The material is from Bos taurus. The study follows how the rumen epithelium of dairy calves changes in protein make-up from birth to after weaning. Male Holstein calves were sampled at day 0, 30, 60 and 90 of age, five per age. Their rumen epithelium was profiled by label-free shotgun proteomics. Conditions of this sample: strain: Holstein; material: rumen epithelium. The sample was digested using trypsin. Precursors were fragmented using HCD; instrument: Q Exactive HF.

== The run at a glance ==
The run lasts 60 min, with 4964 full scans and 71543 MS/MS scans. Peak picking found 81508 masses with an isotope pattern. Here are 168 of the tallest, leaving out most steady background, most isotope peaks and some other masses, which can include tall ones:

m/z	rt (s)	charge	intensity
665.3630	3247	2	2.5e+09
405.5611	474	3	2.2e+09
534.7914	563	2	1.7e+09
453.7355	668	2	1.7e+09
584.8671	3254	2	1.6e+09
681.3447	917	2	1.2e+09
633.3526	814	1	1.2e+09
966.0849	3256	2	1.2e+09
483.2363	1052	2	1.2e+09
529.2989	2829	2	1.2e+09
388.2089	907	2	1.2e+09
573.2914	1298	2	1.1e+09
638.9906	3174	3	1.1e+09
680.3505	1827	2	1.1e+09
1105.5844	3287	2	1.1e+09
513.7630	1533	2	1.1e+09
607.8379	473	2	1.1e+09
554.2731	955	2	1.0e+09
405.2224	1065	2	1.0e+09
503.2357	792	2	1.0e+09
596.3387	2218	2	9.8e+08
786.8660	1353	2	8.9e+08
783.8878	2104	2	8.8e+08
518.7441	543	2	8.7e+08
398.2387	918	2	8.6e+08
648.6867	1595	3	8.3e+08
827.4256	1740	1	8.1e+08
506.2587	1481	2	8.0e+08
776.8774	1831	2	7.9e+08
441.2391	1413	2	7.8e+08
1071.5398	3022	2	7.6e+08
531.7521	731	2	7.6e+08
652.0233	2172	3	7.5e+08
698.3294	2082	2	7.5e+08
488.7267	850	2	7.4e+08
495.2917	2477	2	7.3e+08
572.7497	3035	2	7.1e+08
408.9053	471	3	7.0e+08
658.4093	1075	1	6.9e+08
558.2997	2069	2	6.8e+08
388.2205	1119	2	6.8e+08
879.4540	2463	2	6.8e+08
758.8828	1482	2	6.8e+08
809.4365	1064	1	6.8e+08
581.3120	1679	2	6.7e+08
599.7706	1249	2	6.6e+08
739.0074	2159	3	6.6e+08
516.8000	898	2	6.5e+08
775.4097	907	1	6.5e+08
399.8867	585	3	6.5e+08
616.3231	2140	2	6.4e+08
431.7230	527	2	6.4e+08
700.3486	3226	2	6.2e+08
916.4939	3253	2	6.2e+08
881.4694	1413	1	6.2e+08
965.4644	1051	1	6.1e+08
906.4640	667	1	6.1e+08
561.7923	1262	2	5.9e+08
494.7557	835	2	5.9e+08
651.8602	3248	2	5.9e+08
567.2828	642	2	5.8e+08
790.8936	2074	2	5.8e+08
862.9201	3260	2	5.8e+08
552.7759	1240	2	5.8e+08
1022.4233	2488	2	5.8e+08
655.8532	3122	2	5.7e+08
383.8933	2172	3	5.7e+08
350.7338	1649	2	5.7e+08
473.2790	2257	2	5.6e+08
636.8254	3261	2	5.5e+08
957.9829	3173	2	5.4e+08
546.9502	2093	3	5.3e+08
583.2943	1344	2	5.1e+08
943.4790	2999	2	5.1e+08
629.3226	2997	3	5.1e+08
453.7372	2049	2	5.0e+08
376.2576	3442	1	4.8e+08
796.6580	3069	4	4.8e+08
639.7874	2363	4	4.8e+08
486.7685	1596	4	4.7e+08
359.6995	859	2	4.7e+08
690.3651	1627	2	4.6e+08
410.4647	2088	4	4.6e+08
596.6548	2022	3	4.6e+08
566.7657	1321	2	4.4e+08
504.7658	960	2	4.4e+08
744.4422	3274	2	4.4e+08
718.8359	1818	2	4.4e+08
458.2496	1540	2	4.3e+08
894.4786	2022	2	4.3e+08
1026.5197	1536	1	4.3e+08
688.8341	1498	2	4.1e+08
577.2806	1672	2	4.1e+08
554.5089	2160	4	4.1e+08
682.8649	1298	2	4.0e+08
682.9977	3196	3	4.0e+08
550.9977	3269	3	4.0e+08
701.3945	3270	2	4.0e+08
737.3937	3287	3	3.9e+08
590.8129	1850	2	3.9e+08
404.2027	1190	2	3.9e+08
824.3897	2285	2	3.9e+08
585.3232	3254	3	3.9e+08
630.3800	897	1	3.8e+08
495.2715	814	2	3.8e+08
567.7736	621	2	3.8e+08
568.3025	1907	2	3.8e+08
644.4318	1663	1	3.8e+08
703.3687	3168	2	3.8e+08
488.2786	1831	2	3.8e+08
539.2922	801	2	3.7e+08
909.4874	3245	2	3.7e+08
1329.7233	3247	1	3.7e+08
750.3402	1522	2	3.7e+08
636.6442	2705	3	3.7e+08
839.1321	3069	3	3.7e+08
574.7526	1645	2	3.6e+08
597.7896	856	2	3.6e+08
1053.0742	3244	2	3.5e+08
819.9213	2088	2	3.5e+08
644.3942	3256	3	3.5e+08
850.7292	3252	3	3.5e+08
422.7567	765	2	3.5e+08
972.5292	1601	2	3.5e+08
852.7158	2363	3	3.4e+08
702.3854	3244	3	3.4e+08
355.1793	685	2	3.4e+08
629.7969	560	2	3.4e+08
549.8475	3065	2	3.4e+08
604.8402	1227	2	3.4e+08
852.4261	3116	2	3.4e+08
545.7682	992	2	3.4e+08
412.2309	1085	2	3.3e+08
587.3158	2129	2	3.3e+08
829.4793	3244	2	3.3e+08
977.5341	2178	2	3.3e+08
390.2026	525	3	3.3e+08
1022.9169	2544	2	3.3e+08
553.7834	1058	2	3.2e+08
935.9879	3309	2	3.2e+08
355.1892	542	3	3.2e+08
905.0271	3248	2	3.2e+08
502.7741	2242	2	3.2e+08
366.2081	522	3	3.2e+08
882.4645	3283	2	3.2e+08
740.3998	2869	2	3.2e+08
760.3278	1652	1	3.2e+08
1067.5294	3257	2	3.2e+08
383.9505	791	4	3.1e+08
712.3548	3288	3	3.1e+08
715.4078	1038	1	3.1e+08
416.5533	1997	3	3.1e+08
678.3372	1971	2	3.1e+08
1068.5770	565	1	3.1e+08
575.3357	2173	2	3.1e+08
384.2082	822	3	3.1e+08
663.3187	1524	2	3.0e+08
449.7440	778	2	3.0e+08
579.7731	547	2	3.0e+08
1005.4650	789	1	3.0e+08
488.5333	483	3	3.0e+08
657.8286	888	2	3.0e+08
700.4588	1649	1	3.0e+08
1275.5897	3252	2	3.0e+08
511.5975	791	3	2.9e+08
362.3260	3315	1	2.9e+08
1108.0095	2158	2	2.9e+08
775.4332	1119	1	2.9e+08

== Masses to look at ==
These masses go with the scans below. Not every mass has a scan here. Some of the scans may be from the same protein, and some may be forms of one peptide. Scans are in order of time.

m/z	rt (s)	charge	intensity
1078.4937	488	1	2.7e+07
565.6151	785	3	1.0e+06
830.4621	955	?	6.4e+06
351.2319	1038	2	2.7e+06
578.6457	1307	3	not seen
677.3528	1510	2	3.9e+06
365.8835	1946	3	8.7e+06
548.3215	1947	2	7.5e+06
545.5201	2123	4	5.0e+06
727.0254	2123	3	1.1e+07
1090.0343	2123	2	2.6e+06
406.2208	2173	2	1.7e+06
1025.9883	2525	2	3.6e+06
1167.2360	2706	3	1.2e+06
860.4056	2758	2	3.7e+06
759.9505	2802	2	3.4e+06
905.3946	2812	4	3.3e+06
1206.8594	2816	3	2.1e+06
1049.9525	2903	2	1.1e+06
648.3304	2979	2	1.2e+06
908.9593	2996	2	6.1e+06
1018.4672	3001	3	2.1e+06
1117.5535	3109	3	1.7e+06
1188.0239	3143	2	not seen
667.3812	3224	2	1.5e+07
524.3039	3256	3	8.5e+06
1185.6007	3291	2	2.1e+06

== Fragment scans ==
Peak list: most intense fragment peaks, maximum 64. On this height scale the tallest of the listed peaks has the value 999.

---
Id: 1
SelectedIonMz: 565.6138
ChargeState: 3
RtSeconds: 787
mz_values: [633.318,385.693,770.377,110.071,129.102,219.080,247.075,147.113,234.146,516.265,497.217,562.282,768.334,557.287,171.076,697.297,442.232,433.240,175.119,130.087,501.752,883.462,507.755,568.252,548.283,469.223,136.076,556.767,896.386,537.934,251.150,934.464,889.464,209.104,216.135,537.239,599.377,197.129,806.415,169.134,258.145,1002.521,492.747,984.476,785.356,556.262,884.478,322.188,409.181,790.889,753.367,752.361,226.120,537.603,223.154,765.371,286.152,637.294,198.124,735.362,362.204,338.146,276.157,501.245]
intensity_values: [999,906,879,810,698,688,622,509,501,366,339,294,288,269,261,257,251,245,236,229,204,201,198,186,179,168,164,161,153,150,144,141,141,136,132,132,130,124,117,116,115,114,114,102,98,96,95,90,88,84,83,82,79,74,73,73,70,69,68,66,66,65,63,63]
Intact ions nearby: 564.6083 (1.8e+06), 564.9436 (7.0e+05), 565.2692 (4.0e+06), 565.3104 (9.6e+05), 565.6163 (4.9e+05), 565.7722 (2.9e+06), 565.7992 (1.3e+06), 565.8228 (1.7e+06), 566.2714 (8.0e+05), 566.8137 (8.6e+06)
First choice: NKTNNQKGASSTWMK [60%]; alternatively something else [40%]
Annotation: [(129.102, "y1-H2O"), (130.087, "y1-NH3"), (147.113, "y1"), (226.120, "b2-NH3"), (556.767, "b11-H2O++"), (562.282, "y10++"), (790.889, "y14++")]
Probable co-eluting peptide: DMLHAEAQSK (2+), giving y2 234.146, b2 247.075, y3 362.204, y4 433.240, b4 497.217, b5 568.252, y6 633.318, b6 697.297, b7 768.334, y7 770.377, y8 883.462

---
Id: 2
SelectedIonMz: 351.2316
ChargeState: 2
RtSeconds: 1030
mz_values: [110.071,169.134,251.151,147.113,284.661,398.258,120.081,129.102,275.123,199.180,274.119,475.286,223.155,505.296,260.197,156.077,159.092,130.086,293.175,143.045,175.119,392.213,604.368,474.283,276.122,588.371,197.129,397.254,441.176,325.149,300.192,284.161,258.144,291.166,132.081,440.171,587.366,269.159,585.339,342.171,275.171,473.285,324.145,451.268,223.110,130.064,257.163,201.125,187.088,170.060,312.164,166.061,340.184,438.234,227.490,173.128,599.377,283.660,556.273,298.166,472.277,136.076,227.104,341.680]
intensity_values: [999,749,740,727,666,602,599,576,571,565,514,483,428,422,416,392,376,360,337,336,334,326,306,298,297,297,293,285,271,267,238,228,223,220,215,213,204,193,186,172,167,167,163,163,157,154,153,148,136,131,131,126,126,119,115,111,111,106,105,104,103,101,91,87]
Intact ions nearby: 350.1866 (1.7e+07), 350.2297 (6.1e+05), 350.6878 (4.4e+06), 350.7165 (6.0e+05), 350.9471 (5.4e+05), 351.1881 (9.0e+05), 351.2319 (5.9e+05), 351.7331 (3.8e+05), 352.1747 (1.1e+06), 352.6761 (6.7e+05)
First choice: LLGSALK [60%]; alternatively something else [40%]
Annotation: [(129.102, "y1-H2O"), (130.086, "y1-NH3"), (147.113, "y1"), (199.180, "a2"), (201.125, "y4-NH3++"), (260.197, "y2"), (475.286, "y5"), (588.371, "y6")]

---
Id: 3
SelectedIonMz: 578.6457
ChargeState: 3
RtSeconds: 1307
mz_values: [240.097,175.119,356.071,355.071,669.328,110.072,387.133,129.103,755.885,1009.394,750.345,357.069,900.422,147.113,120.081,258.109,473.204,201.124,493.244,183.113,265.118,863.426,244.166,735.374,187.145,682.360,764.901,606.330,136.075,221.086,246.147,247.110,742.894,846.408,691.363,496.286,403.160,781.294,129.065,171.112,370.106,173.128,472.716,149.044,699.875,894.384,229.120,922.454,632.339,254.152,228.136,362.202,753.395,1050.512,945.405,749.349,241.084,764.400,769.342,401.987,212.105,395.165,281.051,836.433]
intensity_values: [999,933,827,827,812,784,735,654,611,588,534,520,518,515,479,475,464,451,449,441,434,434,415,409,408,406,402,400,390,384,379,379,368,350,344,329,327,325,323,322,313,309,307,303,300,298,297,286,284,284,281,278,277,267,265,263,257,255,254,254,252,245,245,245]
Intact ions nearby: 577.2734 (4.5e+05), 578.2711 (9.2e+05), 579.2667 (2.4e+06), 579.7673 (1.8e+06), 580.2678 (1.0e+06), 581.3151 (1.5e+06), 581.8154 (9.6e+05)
First choice: VTAVVTLQEGHSLSHR [90%]
Annotation: [(110.072, "imm(H)"), (173.128, "a2"), (175.119, "y1"), (183.113, "b2-H2O"), (201.124, "b2"), (244.166, "a3"), (254.152, "b3-H2O"), (682.360, "y12++"), (922.454, "y8"), (1050.512, "y9")]

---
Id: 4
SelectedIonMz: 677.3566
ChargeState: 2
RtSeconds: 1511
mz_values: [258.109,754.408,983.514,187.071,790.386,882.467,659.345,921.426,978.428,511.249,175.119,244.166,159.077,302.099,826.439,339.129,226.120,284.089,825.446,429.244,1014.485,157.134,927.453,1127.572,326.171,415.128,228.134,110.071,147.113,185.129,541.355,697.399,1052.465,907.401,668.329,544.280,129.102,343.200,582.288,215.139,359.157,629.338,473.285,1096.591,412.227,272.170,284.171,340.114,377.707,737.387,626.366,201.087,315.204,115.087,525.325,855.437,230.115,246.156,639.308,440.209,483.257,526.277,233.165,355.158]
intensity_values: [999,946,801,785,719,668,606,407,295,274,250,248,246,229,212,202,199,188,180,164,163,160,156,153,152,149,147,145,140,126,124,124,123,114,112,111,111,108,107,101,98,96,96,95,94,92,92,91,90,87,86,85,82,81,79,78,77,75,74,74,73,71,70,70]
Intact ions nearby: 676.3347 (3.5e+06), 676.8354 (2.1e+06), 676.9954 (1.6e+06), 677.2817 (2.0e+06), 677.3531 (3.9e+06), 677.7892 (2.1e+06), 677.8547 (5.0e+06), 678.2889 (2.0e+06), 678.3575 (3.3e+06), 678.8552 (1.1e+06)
First choice: GEALTGAPLDNAPK [99%]
Annotation: [(129.102, "y1-H2O"), (147.113, "y1"), (157.134, "AL-CO internal"), (159.077, "a2"), (185.129, "AL internal"), (187.071, "b2"), (201.087, "EA internal"), (215.139, "LT internal"), (226.120, "GAP internal"), (230.115, "a3"), (244.166, "y2"), (258.109, "b3"), (315.204, "y3"), (326.171, "PLD internal"), (343.200, "ALTG internal"), (377.707, "y7++"), (429.244, "y4"), (483.257, "y10-H2O++"), (511.249, "b6-H2O"), (582.288, "b7-H2O"), (737.387, "y7-NH3"), (754.408, "y7"), (825.446, "y8"), (882.467, "y9"), (983.514, "y10"), (1096.591, "y11")]
Probable co-eluting peptide: EGDMMMGEQVAR (2+), giving y1 175.119, y2 246.156, b3 302.099, y4 473.285, y6 659.345, y7 790.386, y8 921.426, y9 1052.465

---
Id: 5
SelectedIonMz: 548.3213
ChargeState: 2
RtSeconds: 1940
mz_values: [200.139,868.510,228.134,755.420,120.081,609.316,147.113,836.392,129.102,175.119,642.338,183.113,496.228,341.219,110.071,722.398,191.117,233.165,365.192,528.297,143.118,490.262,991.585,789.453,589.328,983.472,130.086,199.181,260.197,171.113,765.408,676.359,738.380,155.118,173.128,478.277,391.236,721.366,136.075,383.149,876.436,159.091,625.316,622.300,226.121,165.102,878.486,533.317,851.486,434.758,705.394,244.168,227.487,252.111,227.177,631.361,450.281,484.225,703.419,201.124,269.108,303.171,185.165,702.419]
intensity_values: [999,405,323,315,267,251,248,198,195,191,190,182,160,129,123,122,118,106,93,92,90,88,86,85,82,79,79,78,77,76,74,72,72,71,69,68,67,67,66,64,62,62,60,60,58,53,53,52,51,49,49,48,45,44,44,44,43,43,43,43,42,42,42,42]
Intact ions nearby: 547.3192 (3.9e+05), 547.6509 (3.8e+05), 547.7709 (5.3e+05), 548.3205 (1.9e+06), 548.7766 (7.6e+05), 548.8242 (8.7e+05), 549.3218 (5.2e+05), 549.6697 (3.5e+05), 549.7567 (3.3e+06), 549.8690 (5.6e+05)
First choice: NLLLNHMIK [99%]
Annotation: [(110.071, "imm(H)"), (129.102, "y1-H2O"), (130.086, "y1-NH3"), (147.113, "y1"), (199.181, "LL-CO internal"), (200.139, "a2"), (227.177, "LL internal"), (228.134, "b2"), (252.111, "NH internal"), (260.197, "y2"), (269.108, "HM internal"), (341.219, "b3"), (365.192, "LNH internal"), (383.149, "NHM internal"), (391.236, "y3"), (434.758, "y7++"), (478.277, "LLNH internal"), (528.297, "y4"), (625.316, "y5-NH3"), (642.338, "y5"), (755.420, "y6"), (851.486, "y7-NH3"), (868.510, "y7")]

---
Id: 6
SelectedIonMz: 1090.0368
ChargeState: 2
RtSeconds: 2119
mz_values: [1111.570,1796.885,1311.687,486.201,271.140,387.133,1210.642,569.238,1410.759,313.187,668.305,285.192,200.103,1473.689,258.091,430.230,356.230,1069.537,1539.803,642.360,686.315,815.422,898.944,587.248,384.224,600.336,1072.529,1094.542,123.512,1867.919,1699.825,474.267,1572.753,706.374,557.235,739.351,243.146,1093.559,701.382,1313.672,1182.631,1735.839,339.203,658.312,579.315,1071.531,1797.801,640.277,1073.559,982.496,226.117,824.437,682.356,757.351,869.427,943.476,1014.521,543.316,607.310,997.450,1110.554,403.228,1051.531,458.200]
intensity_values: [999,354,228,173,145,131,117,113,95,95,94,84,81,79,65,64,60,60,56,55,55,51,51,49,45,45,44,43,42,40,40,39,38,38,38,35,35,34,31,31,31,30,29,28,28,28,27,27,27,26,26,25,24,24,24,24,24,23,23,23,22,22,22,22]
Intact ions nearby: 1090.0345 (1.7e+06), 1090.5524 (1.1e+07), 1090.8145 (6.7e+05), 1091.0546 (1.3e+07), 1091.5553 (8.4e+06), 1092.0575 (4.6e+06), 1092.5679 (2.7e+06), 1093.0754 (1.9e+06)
First choice: KSDIYVC[Carbamidomethyl]MISSAHNVAAQGK [90%]
Annotation: [(403.228, "y4"), (474.267, "y5"), (579.315, "a5"), (607.310, "b5"), (706.374, "b6"), (824.437, "y8"), (982.496, "y10"), (997.450, "b8"), (1051.531, "y11-H2O"), (1069.537, "y11"), (1110.554, "b9"), (1182.631, "y12"), (1313.672, "y13"), (1473.689, "y14"), (1572.753, "y15"), (1735.839, "y16")]

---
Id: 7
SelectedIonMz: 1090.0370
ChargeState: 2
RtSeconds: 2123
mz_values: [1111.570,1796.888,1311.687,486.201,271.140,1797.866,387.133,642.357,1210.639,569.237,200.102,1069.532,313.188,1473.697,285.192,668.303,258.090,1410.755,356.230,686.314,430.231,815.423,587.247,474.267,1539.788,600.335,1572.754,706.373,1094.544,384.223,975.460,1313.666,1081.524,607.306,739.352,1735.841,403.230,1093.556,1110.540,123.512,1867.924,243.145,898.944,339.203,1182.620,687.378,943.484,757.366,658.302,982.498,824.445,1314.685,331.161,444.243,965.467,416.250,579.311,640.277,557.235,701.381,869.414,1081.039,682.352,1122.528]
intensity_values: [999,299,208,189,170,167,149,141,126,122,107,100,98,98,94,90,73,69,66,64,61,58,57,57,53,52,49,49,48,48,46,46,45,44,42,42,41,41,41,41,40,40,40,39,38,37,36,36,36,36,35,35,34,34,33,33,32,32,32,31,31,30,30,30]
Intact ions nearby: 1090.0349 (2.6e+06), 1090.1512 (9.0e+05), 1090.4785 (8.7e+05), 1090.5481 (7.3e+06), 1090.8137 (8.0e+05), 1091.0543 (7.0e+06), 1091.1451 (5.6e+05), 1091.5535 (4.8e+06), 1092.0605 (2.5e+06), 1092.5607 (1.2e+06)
Same precursor as scan 6 and at about the same time. Recurring here: scan 6's y8, y10, y11, y12, y13, y14, y15 and y16.
First choice: KSDIYVC[Carbamidomethyl]MISSAHNVAAQGK [99%]
Annotation: [(331.161, "b3"), (403.230, "y4"), (416.250, "a4"), (444.243, "b4"), (474.267, "y5"), (579.311, "a5"), (607.306, "b5"), (687.378, "y7"), (706.373, "b6"), (824.445, "y8"), (965.467, "y10-NH3"), (982.498, "y10"), (1069.532, "y11"), (1081.039, "prec-H2O++"), (1081.524, "prec-NH3++"), (1110.540, "b9"), (1182.620, "y12"), (1313.666, "y13"), (1473.697, "y14"), (1572.754, "y15"), (1735.841, "y16")]

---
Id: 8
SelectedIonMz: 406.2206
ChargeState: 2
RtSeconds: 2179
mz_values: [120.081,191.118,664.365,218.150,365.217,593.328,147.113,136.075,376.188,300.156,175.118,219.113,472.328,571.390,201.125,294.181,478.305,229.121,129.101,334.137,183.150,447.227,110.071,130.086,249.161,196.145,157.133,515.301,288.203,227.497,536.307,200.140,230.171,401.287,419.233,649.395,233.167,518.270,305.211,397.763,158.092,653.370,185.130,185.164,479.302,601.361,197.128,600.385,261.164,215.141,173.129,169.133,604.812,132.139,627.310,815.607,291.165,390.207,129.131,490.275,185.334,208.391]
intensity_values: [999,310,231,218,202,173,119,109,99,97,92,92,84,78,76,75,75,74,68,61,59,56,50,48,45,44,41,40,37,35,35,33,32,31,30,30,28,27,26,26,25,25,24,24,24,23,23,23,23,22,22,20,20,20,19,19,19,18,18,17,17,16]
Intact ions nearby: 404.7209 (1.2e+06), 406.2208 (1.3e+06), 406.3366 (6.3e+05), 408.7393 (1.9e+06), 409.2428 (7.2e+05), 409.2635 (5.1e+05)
First choice: FADIFAK [99%]
Annotation: [(120.081, "imm(F)"), (129.101, "y1-H2O"), (130.086, "y1-NH3"), (147.113, "y1"), (191.118, "a2"), (200.140, "y2-H2O"), (201.125, "y2-NH3"), (218.150, "y2"), (219.113, "b2"), (229.121, "DI internal"), (300.156, "ADI internal"), (334.137, "b3"), (365.217, "y3"), (376.188, "DIF internal"), (447.227, "b4"), (478.305, "y4"), (593.328, "y5"), (664.365, "y6")]

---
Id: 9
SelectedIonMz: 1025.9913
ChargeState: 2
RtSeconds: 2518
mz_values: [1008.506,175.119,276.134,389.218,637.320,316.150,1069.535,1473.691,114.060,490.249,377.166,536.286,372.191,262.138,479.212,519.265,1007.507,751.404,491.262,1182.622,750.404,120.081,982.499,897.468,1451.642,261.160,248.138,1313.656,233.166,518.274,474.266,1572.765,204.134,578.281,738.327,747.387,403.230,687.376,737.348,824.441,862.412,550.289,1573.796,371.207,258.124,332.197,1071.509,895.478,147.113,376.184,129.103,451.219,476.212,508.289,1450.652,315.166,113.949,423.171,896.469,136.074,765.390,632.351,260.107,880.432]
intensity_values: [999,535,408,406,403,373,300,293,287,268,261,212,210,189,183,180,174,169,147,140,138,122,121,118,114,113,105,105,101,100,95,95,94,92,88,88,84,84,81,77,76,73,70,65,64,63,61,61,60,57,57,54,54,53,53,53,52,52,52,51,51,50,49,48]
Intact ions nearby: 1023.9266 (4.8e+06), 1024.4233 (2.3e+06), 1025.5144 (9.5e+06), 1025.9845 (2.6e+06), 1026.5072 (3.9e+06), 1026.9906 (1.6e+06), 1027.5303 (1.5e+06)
Against scan 6, this peptide measures about 128.09 Da lighter. Shared peaks include scan 6's y5, y8, y10, y11, y12, y13, y14 and y15. Shifted by that mass: that scan's b5 to 479.212 (b4 here), b6 to 578.281 (b5 here).
First choice: SDIYVC[Carbamidomethyl]MISSAHNVAAQGK [99%]
Annotation: [(129.103, "y1-H2O"), (136.074, "imm(Y)"), (147.113, "y1"), (204.134, "y2"), (315.166, "y3-NH3"), (316.150, "b3"), (332.197, "y3"), (403.230, "y4"), (423.171, "YVC[Carbamidomethyl] internal"), (451.219, "a4"), (474.266, "y5"), (479.212, "b4"), (550.289, "a5"), (578.281, "b5"), (687.376, "y7"), (737.348, "y14++"), (824.441, "y8"), (895.478, "y9"), (982.499, "y10"), (1069.535, "y11"), (1182.622, "y12"), (1313.656, "y13"), (1473.691, "y14"), (1572.765, "y15")]

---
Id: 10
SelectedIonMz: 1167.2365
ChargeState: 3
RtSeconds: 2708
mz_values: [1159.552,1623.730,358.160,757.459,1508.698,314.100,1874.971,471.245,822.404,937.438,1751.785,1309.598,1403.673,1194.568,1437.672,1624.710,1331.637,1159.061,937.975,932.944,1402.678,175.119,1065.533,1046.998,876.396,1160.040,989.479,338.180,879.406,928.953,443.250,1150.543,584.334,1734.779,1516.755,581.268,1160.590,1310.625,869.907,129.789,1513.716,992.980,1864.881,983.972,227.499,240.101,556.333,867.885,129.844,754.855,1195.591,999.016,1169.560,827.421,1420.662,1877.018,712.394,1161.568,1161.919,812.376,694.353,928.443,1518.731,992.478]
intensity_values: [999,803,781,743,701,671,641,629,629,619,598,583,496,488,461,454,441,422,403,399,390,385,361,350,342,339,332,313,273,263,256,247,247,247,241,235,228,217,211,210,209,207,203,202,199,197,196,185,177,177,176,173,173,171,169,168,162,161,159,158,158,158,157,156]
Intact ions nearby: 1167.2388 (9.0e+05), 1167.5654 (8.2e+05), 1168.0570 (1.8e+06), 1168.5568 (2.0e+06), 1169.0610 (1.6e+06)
First choice: EQEESLGSPIHHSPLDVQIAGDGTEDPSLTALR picked at isotope +1 [55%]; alternatively something else [45%]
Annotation: [(175.119, "y1"), (240.101, "b2-H2O"), (757.459, "y7"), (812.376, "b15-H2O++"), (822.404, "y16++"), (869.907, "b16-H2O++"), (928.443, "b17++"), (983.972, "b18-NH3++"), (992.478, "b18++"), (992.980, "b18++ iso1"), (1161.568, "b22-H2O++"), (1331.637, "y13"), (1402.678, "y14"), (1403.673, "y14 iso1")]

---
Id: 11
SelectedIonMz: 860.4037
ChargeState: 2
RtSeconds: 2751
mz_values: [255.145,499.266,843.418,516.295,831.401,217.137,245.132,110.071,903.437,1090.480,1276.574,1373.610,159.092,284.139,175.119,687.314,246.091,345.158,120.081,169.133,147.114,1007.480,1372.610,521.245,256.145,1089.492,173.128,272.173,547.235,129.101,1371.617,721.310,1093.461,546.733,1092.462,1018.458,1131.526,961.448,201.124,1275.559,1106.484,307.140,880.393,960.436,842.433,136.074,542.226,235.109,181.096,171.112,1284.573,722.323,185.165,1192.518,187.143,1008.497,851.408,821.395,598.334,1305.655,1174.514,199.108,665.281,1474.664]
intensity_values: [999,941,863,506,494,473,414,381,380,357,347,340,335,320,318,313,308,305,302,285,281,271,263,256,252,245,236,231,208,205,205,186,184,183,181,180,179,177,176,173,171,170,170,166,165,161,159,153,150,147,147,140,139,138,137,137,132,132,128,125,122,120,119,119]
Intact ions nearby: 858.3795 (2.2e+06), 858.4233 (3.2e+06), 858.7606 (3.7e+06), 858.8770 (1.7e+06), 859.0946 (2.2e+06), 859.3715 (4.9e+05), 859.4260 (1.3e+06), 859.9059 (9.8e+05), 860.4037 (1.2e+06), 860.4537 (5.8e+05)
First choice: LMTPWEEPNVMQDK picked at isotope +2 [99%]
Annotation: [(129.101, "y1-H2O"), (147.114, "y1"), (159.092, "imm(W)"), (217.137, "a2"), (245.132, "b2"), (521.245, "y4"), (831.401, "y7"), (960.436, "y8"), (1089.492, "y9"), (1275.559, "y10"), (1372.610, "y11"), (1373.610, "y11 iso1")]

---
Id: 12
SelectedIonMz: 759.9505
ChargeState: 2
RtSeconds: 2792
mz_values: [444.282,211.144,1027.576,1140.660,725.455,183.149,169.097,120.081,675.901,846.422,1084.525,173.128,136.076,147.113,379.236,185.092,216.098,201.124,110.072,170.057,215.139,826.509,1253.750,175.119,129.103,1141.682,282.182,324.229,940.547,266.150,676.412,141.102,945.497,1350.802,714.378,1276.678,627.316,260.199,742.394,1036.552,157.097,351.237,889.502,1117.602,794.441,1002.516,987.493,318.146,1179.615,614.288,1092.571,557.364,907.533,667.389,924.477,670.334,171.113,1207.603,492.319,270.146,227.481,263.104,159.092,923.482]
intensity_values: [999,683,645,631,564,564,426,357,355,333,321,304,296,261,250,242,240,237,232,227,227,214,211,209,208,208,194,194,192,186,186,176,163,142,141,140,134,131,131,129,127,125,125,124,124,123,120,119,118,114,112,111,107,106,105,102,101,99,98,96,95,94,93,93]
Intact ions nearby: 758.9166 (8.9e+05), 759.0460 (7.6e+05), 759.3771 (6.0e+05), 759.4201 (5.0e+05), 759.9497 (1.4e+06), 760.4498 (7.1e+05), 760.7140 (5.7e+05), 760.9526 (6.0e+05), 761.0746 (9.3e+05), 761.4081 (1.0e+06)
First choice: PAPLLSNTPALPSIK [99%]
Annotation: [(129.103, "y1-H2O"), (141.102, "a2"), (147.113, "y1"), (157.097, "PS-CO internal"), (169.097, "b2"), (173.128, "LS-CO internal"), (183.149, "PL-CO internal"), (185.092, "PS internal"), (201.124, "LS internal"), (211.144, "PL internal"), (216.098, "NT internal"), (260.199, "y2"), (266.150, "b3"), (270.146, "TPA internal"), (282.182, "APL internal"), (324.229, "PLL internal"), (351.237, "a4"), (379.236, "b4"), (444.282, "y4"), (492.319, "b5"), (557.364, "y5"), (667.389, "y13-NH3++"), (675.901, "y13++"), (725.455, "y7"), (794.441, "b8"), (826.509, "y8"), (940.547, "y9"), (945.497, "b10-NH3"), (1027.576, "y10"), (1140.660, "y11"), (1253.750, "y12"), (1350.802, "y13")]

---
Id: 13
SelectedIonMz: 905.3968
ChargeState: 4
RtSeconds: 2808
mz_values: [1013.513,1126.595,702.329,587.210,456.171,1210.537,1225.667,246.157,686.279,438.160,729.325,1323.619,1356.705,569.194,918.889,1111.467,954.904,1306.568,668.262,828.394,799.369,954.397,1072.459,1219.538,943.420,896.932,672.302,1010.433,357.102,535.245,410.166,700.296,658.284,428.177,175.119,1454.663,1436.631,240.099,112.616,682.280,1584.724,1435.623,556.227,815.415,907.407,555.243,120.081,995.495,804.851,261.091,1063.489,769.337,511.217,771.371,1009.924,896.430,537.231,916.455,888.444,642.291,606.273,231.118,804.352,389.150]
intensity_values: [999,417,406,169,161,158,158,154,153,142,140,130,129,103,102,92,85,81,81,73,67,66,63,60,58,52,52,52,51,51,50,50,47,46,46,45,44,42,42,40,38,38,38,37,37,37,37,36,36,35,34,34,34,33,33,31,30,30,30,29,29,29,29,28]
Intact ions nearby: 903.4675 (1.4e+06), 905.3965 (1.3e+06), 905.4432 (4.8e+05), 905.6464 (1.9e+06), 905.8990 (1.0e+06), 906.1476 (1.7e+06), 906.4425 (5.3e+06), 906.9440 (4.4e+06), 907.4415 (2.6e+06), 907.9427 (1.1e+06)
First choice: FLDEHPGGEEVLMEQAGGDATESFEDVGHSSDAR [99%]
Annotation: [(120.081, "imm(F)"), (175.119, "y1"), (246.157, "y2"), (389.150, "MEQ internal"), (535.245, "y5"), (556.227, "b10++"), (642.291, "b5"), (672.302, "y6"), (729.325, "y7"), (804.352, "y15++"), (804.851, "y15++ iso1"), (828.394, "y8"), (918.889, "y18++"), (943.420, "y9"), (954.397, "y19++"), (954.904, "y19++ iso1"), (1009.924, "y20-NH3++"), (1010.433, "y20-NH3++ iso1"), (1072.459, "y10"), (1111.467, "b10"), (1210.537, "b11"), (1219.538, "y11"), (1306.568, "y12"), (1323.619, "b12"), (1435.623, "y13"), (1436.631, "b13-H2O"), (1454.663, "b13")]

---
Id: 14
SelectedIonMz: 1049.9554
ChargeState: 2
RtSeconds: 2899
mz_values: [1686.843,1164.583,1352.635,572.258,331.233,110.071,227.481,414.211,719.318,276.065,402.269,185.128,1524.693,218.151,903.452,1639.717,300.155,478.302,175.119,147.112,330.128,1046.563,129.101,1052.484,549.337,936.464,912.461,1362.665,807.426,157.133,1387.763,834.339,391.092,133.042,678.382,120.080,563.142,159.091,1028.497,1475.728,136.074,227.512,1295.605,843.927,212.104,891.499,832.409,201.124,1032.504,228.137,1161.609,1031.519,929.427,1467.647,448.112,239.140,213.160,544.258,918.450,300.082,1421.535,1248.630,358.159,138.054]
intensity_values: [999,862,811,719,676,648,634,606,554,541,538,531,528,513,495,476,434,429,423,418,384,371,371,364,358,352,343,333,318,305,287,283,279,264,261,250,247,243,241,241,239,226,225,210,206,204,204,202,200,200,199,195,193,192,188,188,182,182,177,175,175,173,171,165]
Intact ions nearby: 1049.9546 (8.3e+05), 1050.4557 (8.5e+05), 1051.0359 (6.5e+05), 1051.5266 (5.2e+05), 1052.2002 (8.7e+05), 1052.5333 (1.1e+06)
First choice: LADC[Carbamidomethyl]DGDGMLDEEEFALAK [99%]
Annotation: [(120.080, "imm(F)"), (129.101, "y1-H2O"), (133.042, "imm(C(cam))"), (147.112, "y1"), (157.133, "a2"), (185.128, "b2"), (201.124, "y2-NH3"), (218.151, "y2"), (300.155, "b3"), (331.233, "y3"), (358.159, "LDE internal"), (391.092, "DC[Carbamidomethyl]D internal"), (402.269, "y4"), (448.112, "DC[Carbamidomethyl]DG internal"), (549.337, "y5"), (678.382, "y6"), (807.426, "y7"), (918.450, "y8-H2O"), (936.464, "y8"), (1164.583, "y10"), (1295.605, "y11"), (1352.635, "y12"), (1421.535, "b13"), (1467.647, "y13"), (1524.693, "y14"), (1639.717, "y15")]

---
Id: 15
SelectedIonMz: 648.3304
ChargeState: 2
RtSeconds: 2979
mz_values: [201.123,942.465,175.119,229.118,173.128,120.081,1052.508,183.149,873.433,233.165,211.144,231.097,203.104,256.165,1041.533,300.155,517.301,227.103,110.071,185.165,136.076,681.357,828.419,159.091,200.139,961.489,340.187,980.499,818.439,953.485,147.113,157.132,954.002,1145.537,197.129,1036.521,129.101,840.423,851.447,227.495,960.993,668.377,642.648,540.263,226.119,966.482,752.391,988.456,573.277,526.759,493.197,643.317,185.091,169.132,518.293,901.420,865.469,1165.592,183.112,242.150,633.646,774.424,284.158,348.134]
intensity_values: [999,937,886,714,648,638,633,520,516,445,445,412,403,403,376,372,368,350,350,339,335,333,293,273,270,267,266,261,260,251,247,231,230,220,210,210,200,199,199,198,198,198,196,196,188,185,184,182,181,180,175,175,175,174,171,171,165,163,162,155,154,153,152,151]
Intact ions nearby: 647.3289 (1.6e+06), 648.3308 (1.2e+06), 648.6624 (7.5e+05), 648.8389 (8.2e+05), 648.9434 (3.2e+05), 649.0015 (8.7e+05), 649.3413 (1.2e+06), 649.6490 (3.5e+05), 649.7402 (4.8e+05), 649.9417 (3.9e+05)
First choice: ETVDSFLDLTR [90%]
Annotation: [(120.081, "imm(F)"), (175.119, "y1"), (203.104, "a2"), (231.097, "b2"), (851.447, "y7"), (966.482, "y8")]

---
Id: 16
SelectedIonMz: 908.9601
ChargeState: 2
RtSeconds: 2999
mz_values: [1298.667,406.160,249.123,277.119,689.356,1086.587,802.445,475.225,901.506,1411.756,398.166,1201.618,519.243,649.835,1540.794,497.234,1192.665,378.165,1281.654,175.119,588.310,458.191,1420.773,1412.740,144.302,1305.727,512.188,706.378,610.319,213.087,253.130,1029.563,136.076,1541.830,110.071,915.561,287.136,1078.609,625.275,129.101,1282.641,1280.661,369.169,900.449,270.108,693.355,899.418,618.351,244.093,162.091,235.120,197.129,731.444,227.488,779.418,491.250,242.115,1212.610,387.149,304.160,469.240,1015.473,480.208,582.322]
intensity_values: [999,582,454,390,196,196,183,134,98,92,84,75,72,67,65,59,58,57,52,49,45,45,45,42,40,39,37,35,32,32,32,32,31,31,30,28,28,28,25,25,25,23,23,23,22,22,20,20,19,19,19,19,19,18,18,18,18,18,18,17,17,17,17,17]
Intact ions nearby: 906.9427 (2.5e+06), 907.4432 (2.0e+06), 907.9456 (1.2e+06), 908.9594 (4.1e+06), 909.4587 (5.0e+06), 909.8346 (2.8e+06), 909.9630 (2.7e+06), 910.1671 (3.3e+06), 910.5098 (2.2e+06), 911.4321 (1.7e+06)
First choice: MAGHDINYLALSGVLSR [90%]
Annotation: [(110.071, "imm(H)"), (136.076, "imm(Y)"), (175.119, "y1"), (512.188, "b5"), (618.351, "y6"), (625.275, "b6"), (731.444, "y7"), (779.418, "y14++"), (900.449, "prec-NH3++"), (915.561, "y9"), (1015.473, "b9"), (1078.609, "y10"), (1192.665, "y11"), (1305.727, "y12"), (1420.773, "y13"), (1540.794, "y14-NH3")]

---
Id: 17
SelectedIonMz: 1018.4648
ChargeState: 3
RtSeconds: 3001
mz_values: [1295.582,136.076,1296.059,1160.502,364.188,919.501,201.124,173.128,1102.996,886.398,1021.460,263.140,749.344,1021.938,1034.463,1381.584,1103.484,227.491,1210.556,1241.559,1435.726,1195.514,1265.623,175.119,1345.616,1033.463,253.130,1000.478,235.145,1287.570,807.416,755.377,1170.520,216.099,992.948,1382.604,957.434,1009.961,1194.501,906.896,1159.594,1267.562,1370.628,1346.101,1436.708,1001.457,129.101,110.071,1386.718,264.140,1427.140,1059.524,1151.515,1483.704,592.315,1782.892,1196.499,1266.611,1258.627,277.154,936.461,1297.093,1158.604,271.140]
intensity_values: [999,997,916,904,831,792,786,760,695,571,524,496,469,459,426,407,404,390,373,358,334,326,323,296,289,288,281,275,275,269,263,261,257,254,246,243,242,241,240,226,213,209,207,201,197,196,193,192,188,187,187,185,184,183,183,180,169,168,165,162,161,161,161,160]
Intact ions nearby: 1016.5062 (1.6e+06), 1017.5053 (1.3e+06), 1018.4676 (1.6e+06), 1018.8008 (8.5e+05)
First choice: SIYVGN[Deamidated]VDYGATAEELEAHFHGC[Carbamidomethyl]GSVNR [80%]; alternatively SIYVGNVDYGATAEELEAHFHGC[Carbamidomethyl]GSVNR picked at isotope +1 [15%]
The 1 Da shift has two readings: isotope or deamidation.
Annotation (best match): [(110.071, "imm(H)"), (136.076, "imm(Y)"), (173.128, "a2"), (175.119, "y1"), (201.124, "b2"), (235.145, "YV-CO internal"), (263.140, "YV internal"), (277.154, "IY internal"), (364.188, "b3"), (749.344, "y7"), (886.398, "y8"), (906.896, "y16++"), (957.434, "y17++"), (992.948, "y18++"), (1021.460, "y19++"), (1033.463, "y9"), (1102.996, "y20++"), (1151.515, "y21-H2O++"), (1160.502, "y21++"), (1170.520, "y10"), (1241.559, "b12"), (1267.562, "y23++"), (1287.570, "y24-NH3++"), (1295.582, "b13-NH3"), (1296.059, "y24++"), (1345.616, "y25++"), (1370.628, "y12"), (1427.140, "y26++"), (1483.704, "y13")]

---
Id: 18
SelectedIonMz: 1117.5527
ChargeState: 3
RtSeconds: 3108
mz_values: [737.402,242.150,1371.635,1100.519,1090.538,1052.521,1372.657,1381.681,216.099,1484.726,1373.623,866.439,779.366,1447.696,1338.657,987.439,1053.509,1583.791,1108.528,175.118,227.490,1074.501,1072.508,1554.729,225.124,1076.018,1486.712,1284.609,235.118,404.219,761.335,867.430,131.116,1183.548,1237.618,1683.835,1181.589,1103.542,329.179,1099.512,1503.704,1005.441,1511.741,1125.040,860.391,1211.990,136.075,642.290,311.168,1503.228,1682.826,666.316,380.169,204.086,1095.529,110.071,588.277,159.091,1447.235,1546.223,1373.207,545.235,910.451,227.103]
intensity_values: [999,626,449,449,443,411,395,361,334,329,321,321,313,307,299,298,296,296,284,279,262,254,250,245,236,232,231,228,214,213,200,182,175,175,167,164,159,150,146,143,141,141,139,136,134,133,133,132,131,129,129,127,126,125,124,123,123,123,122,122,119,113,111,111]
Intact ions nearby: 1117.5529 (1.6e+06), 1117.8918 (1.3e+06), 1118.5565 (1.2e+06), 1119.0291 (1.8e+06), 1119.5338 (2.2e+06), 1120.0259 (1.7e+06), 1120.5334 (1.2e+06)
First choice: LQSQMSGQQLVDQSHVVLSTMWEPHVTQR picked at isotope +1 [95%]
Annotation: [(110.071, "imm(H)"), (159.091, "imm(W)"), (175.118, "y1"), (225.124, "b2-NH3"), (227.103, "EP internal"), (235.118, "PH internal"), (242.150, "b2"), (311.168, "b3-H2O"), (329.179, "b3"), (404.219, "y3"), (588.277, "b5"), (737.402, "y6"), (860.391, "b8"), (866.439, "y7"), (910.451, "y15++"), (1052.521, "y8"), (1125.040, "y19++"), (1181.589, "y20++"), (1183.548, "y9"), (1284.609, "y10"), (1371.635, "y11"), (1372.657, "y24-H2O++"), (1381.681, "y24++"), (1484.726, "y12"), (1546.223, "y27-NH3++"), (1554.729, "y27++"), (1583.791, "y13"), (1682.826, "y14"), (1683.835, "y14 iso1")]

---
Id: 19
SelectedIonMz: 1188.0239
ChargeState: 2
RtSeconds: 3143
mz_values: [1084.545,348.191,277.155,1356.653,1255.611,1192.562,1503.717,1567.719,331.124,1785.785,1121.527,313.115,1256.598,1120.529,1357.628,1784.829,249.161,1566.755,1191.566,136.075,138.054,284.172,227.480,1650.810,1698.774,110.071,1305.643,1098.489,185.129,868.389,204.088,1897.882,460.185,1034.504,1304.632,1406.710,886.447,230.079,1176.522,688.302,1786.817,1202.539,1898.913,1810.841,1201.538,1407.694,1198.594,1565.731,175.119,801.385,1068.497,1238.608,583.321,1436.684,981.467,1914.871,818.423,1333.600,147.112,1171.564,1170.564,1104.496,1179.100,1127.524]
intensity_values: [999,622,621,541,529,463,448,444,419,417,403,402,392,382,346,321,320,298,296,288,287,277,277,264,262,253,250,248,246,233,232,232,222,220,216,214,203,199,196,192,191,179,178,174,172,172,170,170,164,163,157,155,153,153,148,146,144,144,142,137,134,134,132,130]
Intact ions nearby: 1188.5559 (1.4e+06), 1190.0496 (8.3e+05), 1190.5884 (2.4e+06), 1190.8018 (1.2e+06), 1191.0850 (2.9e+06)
First choice: DNTFSC[Carbamidomethyl]FFTGNPTSC[Carbamidomethyl]LELHK [99%]
Annotation: [(110.071, "imm(H)"), (147.112, "y1"), (230.079, "b2"), (284.172, "y2"), (313.115, "b3-H2O"), (331.124, "b3"), (460.185, "b4-H2O"), (688.302, "PTSC[Carbamidomethyl]LE internal"), (886.447, "y7"), (1084.545, "y9"), (1121.527, "y19-H2O++"), (1198.594, "y10"), (1238.608, "y11-NH3"), (1255.611, "y11"), (1356.653, "y12"), (1503.717, "y13"), (1650.810, "y14"), (1810.841, "y15"), (1897.882, "y16")]

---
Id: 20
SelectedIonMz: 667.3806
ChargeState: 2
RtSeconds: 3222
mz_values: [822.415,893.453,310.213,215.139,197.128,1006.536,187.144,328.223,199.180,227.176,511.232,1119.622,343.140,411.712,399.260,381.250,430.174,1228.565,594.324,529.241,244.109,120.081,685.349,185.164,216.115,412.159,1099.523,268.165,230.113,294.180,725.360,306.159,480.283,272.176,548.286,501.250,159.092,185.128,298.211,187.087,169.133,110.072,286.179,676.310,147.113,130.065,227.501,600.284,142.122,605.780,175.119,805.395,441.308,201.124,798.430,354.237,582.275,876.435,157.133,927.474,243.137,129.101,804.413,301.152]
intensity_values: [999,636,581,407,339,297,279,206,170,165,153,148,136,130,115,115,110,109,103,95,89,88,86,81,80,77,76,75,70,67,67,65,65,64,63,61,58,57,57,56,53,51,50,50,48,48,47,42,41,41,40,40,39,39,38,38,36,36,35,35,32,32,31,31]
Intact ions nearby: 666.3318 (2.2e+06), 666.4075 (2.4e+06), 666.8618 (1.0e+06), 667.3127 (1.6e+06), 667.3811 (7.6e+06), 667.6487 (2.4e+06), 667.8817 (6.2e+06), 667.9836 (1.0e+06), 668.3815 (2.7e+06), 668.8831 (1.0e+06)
First choice: LTLLAPMNSVFK [99%]
Annotation: [(120.081, "imm(F)"), (129.101, "y1-H2O"), (147.113, "y1"), (157.133, "LA-CO internal"), (185.128, "LA internal"), (187.144, "a2"), (197.128, "b2-H2O"), (199.180, "LL-CO internal"), (215.139, "b2"), (227.176, "LL internal"), (294.180, "y2"), (298.211, "LLA internal"), (301.152, "NSV internal"), (310.213, "b3-H2O"), (328.223, "b3"), (343.140, "PMN internal"), (399.260, "TLLA internal"), (411.712, "y7++"), (430.174, "PMNS internal"), (441.308, "b4"), (480.283, "y4"), (529.241, "PMNSV internal"), (594.324, "y5"), (676.310, "PMNSVF internal"), (725.360, "y6"), (804.413, "y7-H2O"), (805.395, "y7-NH3"), (822.415, "y7"), (876.435, "y8-NH3"), (893.453, "y8"), (1006.536, "y9"), (1119.622, "y10")]

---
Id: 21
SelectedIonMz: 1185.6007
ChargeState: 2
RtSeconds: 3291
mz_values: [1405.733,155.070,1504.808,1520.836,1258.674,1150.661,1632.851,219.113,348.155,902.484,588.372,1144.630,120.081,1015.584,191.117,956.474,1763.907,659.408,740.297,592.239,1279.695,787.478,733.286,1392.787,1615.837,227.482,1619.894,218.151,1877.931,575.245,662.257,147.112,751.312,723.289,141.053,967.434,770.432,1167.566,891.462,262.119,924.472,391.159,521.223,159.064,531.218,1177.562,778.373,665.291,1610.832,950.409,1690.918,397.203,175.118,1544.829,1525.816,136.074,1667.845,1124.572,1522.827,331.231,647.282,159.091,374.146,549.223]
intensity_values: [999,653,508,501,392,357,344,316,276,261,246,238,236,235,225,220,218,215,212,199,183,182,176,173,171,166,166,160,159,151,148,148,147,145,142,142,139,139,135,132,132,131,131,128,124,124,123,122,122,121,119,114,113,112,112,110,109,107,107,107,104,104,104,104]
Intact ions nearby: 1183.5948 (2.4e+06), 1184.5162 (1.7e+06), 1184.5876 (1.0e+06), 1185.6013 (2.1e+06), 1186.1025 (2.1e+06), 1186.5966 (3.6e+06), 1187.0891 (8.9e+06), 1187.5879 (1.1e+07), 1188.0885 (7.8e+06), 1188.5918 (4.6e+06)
First choice: TADGGFMAVGAIEPQFYELLIK [90%]
Annotation: [(120.081, "imm(F)"), (136.074, "imm(Y)"), (147.112, "y1"), (262.119, "GGF internal"), (531.218, "b6-H2O"), (549.223, "b6"), (662.257, "b7-H2O"), (665.291, "PQFYE internal"), (733.286, "b8-H2O"), (751.312, "b8"), (778.373, "PQFYEL internal"), (902.484, "y16-H2O++"), (1150.661, "y9"), (1279.695, "y10"), (1392.787, "y11"), (1520.836, "y13"), (1619.894, "y14"), (1690.918, "y15")]

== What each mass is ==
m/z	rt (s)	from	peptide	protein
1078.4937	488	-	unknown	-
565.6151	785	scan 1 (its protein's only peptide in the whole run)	NKTNNQKGASSTWMK (uncertain)	CEBPZ, if the peptide is right (rests on one peptide)
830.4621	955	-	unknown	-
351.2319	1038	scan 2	LLGSALK (uncertain)	-
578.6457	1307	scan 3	VTAVVTLQEGHSLSHR	ACSF3
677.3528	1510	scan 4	GEALTGAPLDNAPK	MRPL12
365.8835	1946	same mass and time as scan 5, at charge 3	NLLLNHMIK	TGFBI
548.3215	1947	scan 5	NLLLNHMIK	TGFBI
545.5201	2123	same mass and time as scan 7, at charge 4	KSDIYVC[Carbamidomethyl]MISSAHNVAAQGK	GDI2
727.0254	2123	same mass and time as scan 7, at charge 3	KSDIYVC[Carbamidomethyl]MISSAHNVAAQGK	GDI2
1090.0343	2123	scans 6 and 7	KSDIYVC[Carbamidomethyl]MISSAHNVAAQGK	GDI2
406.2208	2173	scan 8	FADIFAK	AMACR
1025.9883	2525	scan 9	SDIYVC[Carbamidomethyl]MISSAHNVAAQGK	GDI2
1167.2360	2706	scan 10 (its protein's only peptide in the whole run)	EQEESLGSPIHHSPLDVQIAGDGTEDPSLTALR picked at isotope +1 (uncertain)	PALMD, if the peptide is right (rests on one peptide)
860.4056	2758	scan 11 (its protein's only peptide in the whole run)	LMTPWEEPNVMQDK picked at isotope +2	PALMD (rests on one peptide)
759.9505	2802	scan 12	PAPLLSNTPALPSIK	AMACR
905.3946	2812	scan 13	FLDEHPGGEEVLMEQAGGDATESFEDVGHSSDAR	CYB5B
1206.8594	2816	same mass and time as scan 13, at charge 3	FLDEHPGGEEVLMEQAGGDATESFEDVGHSSDAR	CYB5B
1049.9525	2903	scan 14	LADC[Carbamidomethyl]DGDGMLDEEEFALAK	EHD4
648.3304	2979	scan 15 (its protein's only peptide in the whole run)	ETVDSFLDLTR	SLC1A4 (rests on one peptide)
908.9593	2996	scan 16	MAGHDINYLALSGVLSR	AMACR
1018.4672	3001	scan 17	SIYVGN[Deamidated]VDYGATAEELEAHFHGC[Carbamidomethyl]GSVNR (uncertain)	PABPN1
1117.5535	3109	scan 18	LQSQMSGQQLVDQSHVVLSTMWEPHVTQR picked at isotope +1	COASY
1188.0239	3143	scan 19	DNTFSC[Carbamidomethyl]FFTGNPTSC[Carbamidomethyl]LELHK	FGFBP1
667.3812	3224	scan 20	LTLLAPMNSVFK	TGFBI
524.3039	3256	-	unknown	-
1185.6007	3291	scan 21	TADGGFMAVGAIEPQFYELLIK	AMACR

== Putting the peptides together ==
- Scans 5 and 20: 2 peptides of Transforming growth factor-beta-induced protein ig-h3 (TGFBI, P55906). These scans cover residues 410-421 and 433-441 of its 683 residues.
- Scans 6, 7 and 9: 2 peptides of Rab GDP dissociation inhibitor beta (GDI2, P50397). These scans cover residues 329-348 of its 445 residues.
- Scans 8, 12, 16 and 21: 4 peptides of Alpha-methylacyl-CoA racemase (AMACR, Q148I9). These scans cover residues 118-134, 224-245, 270-276 and 326-340 of its 381 residues.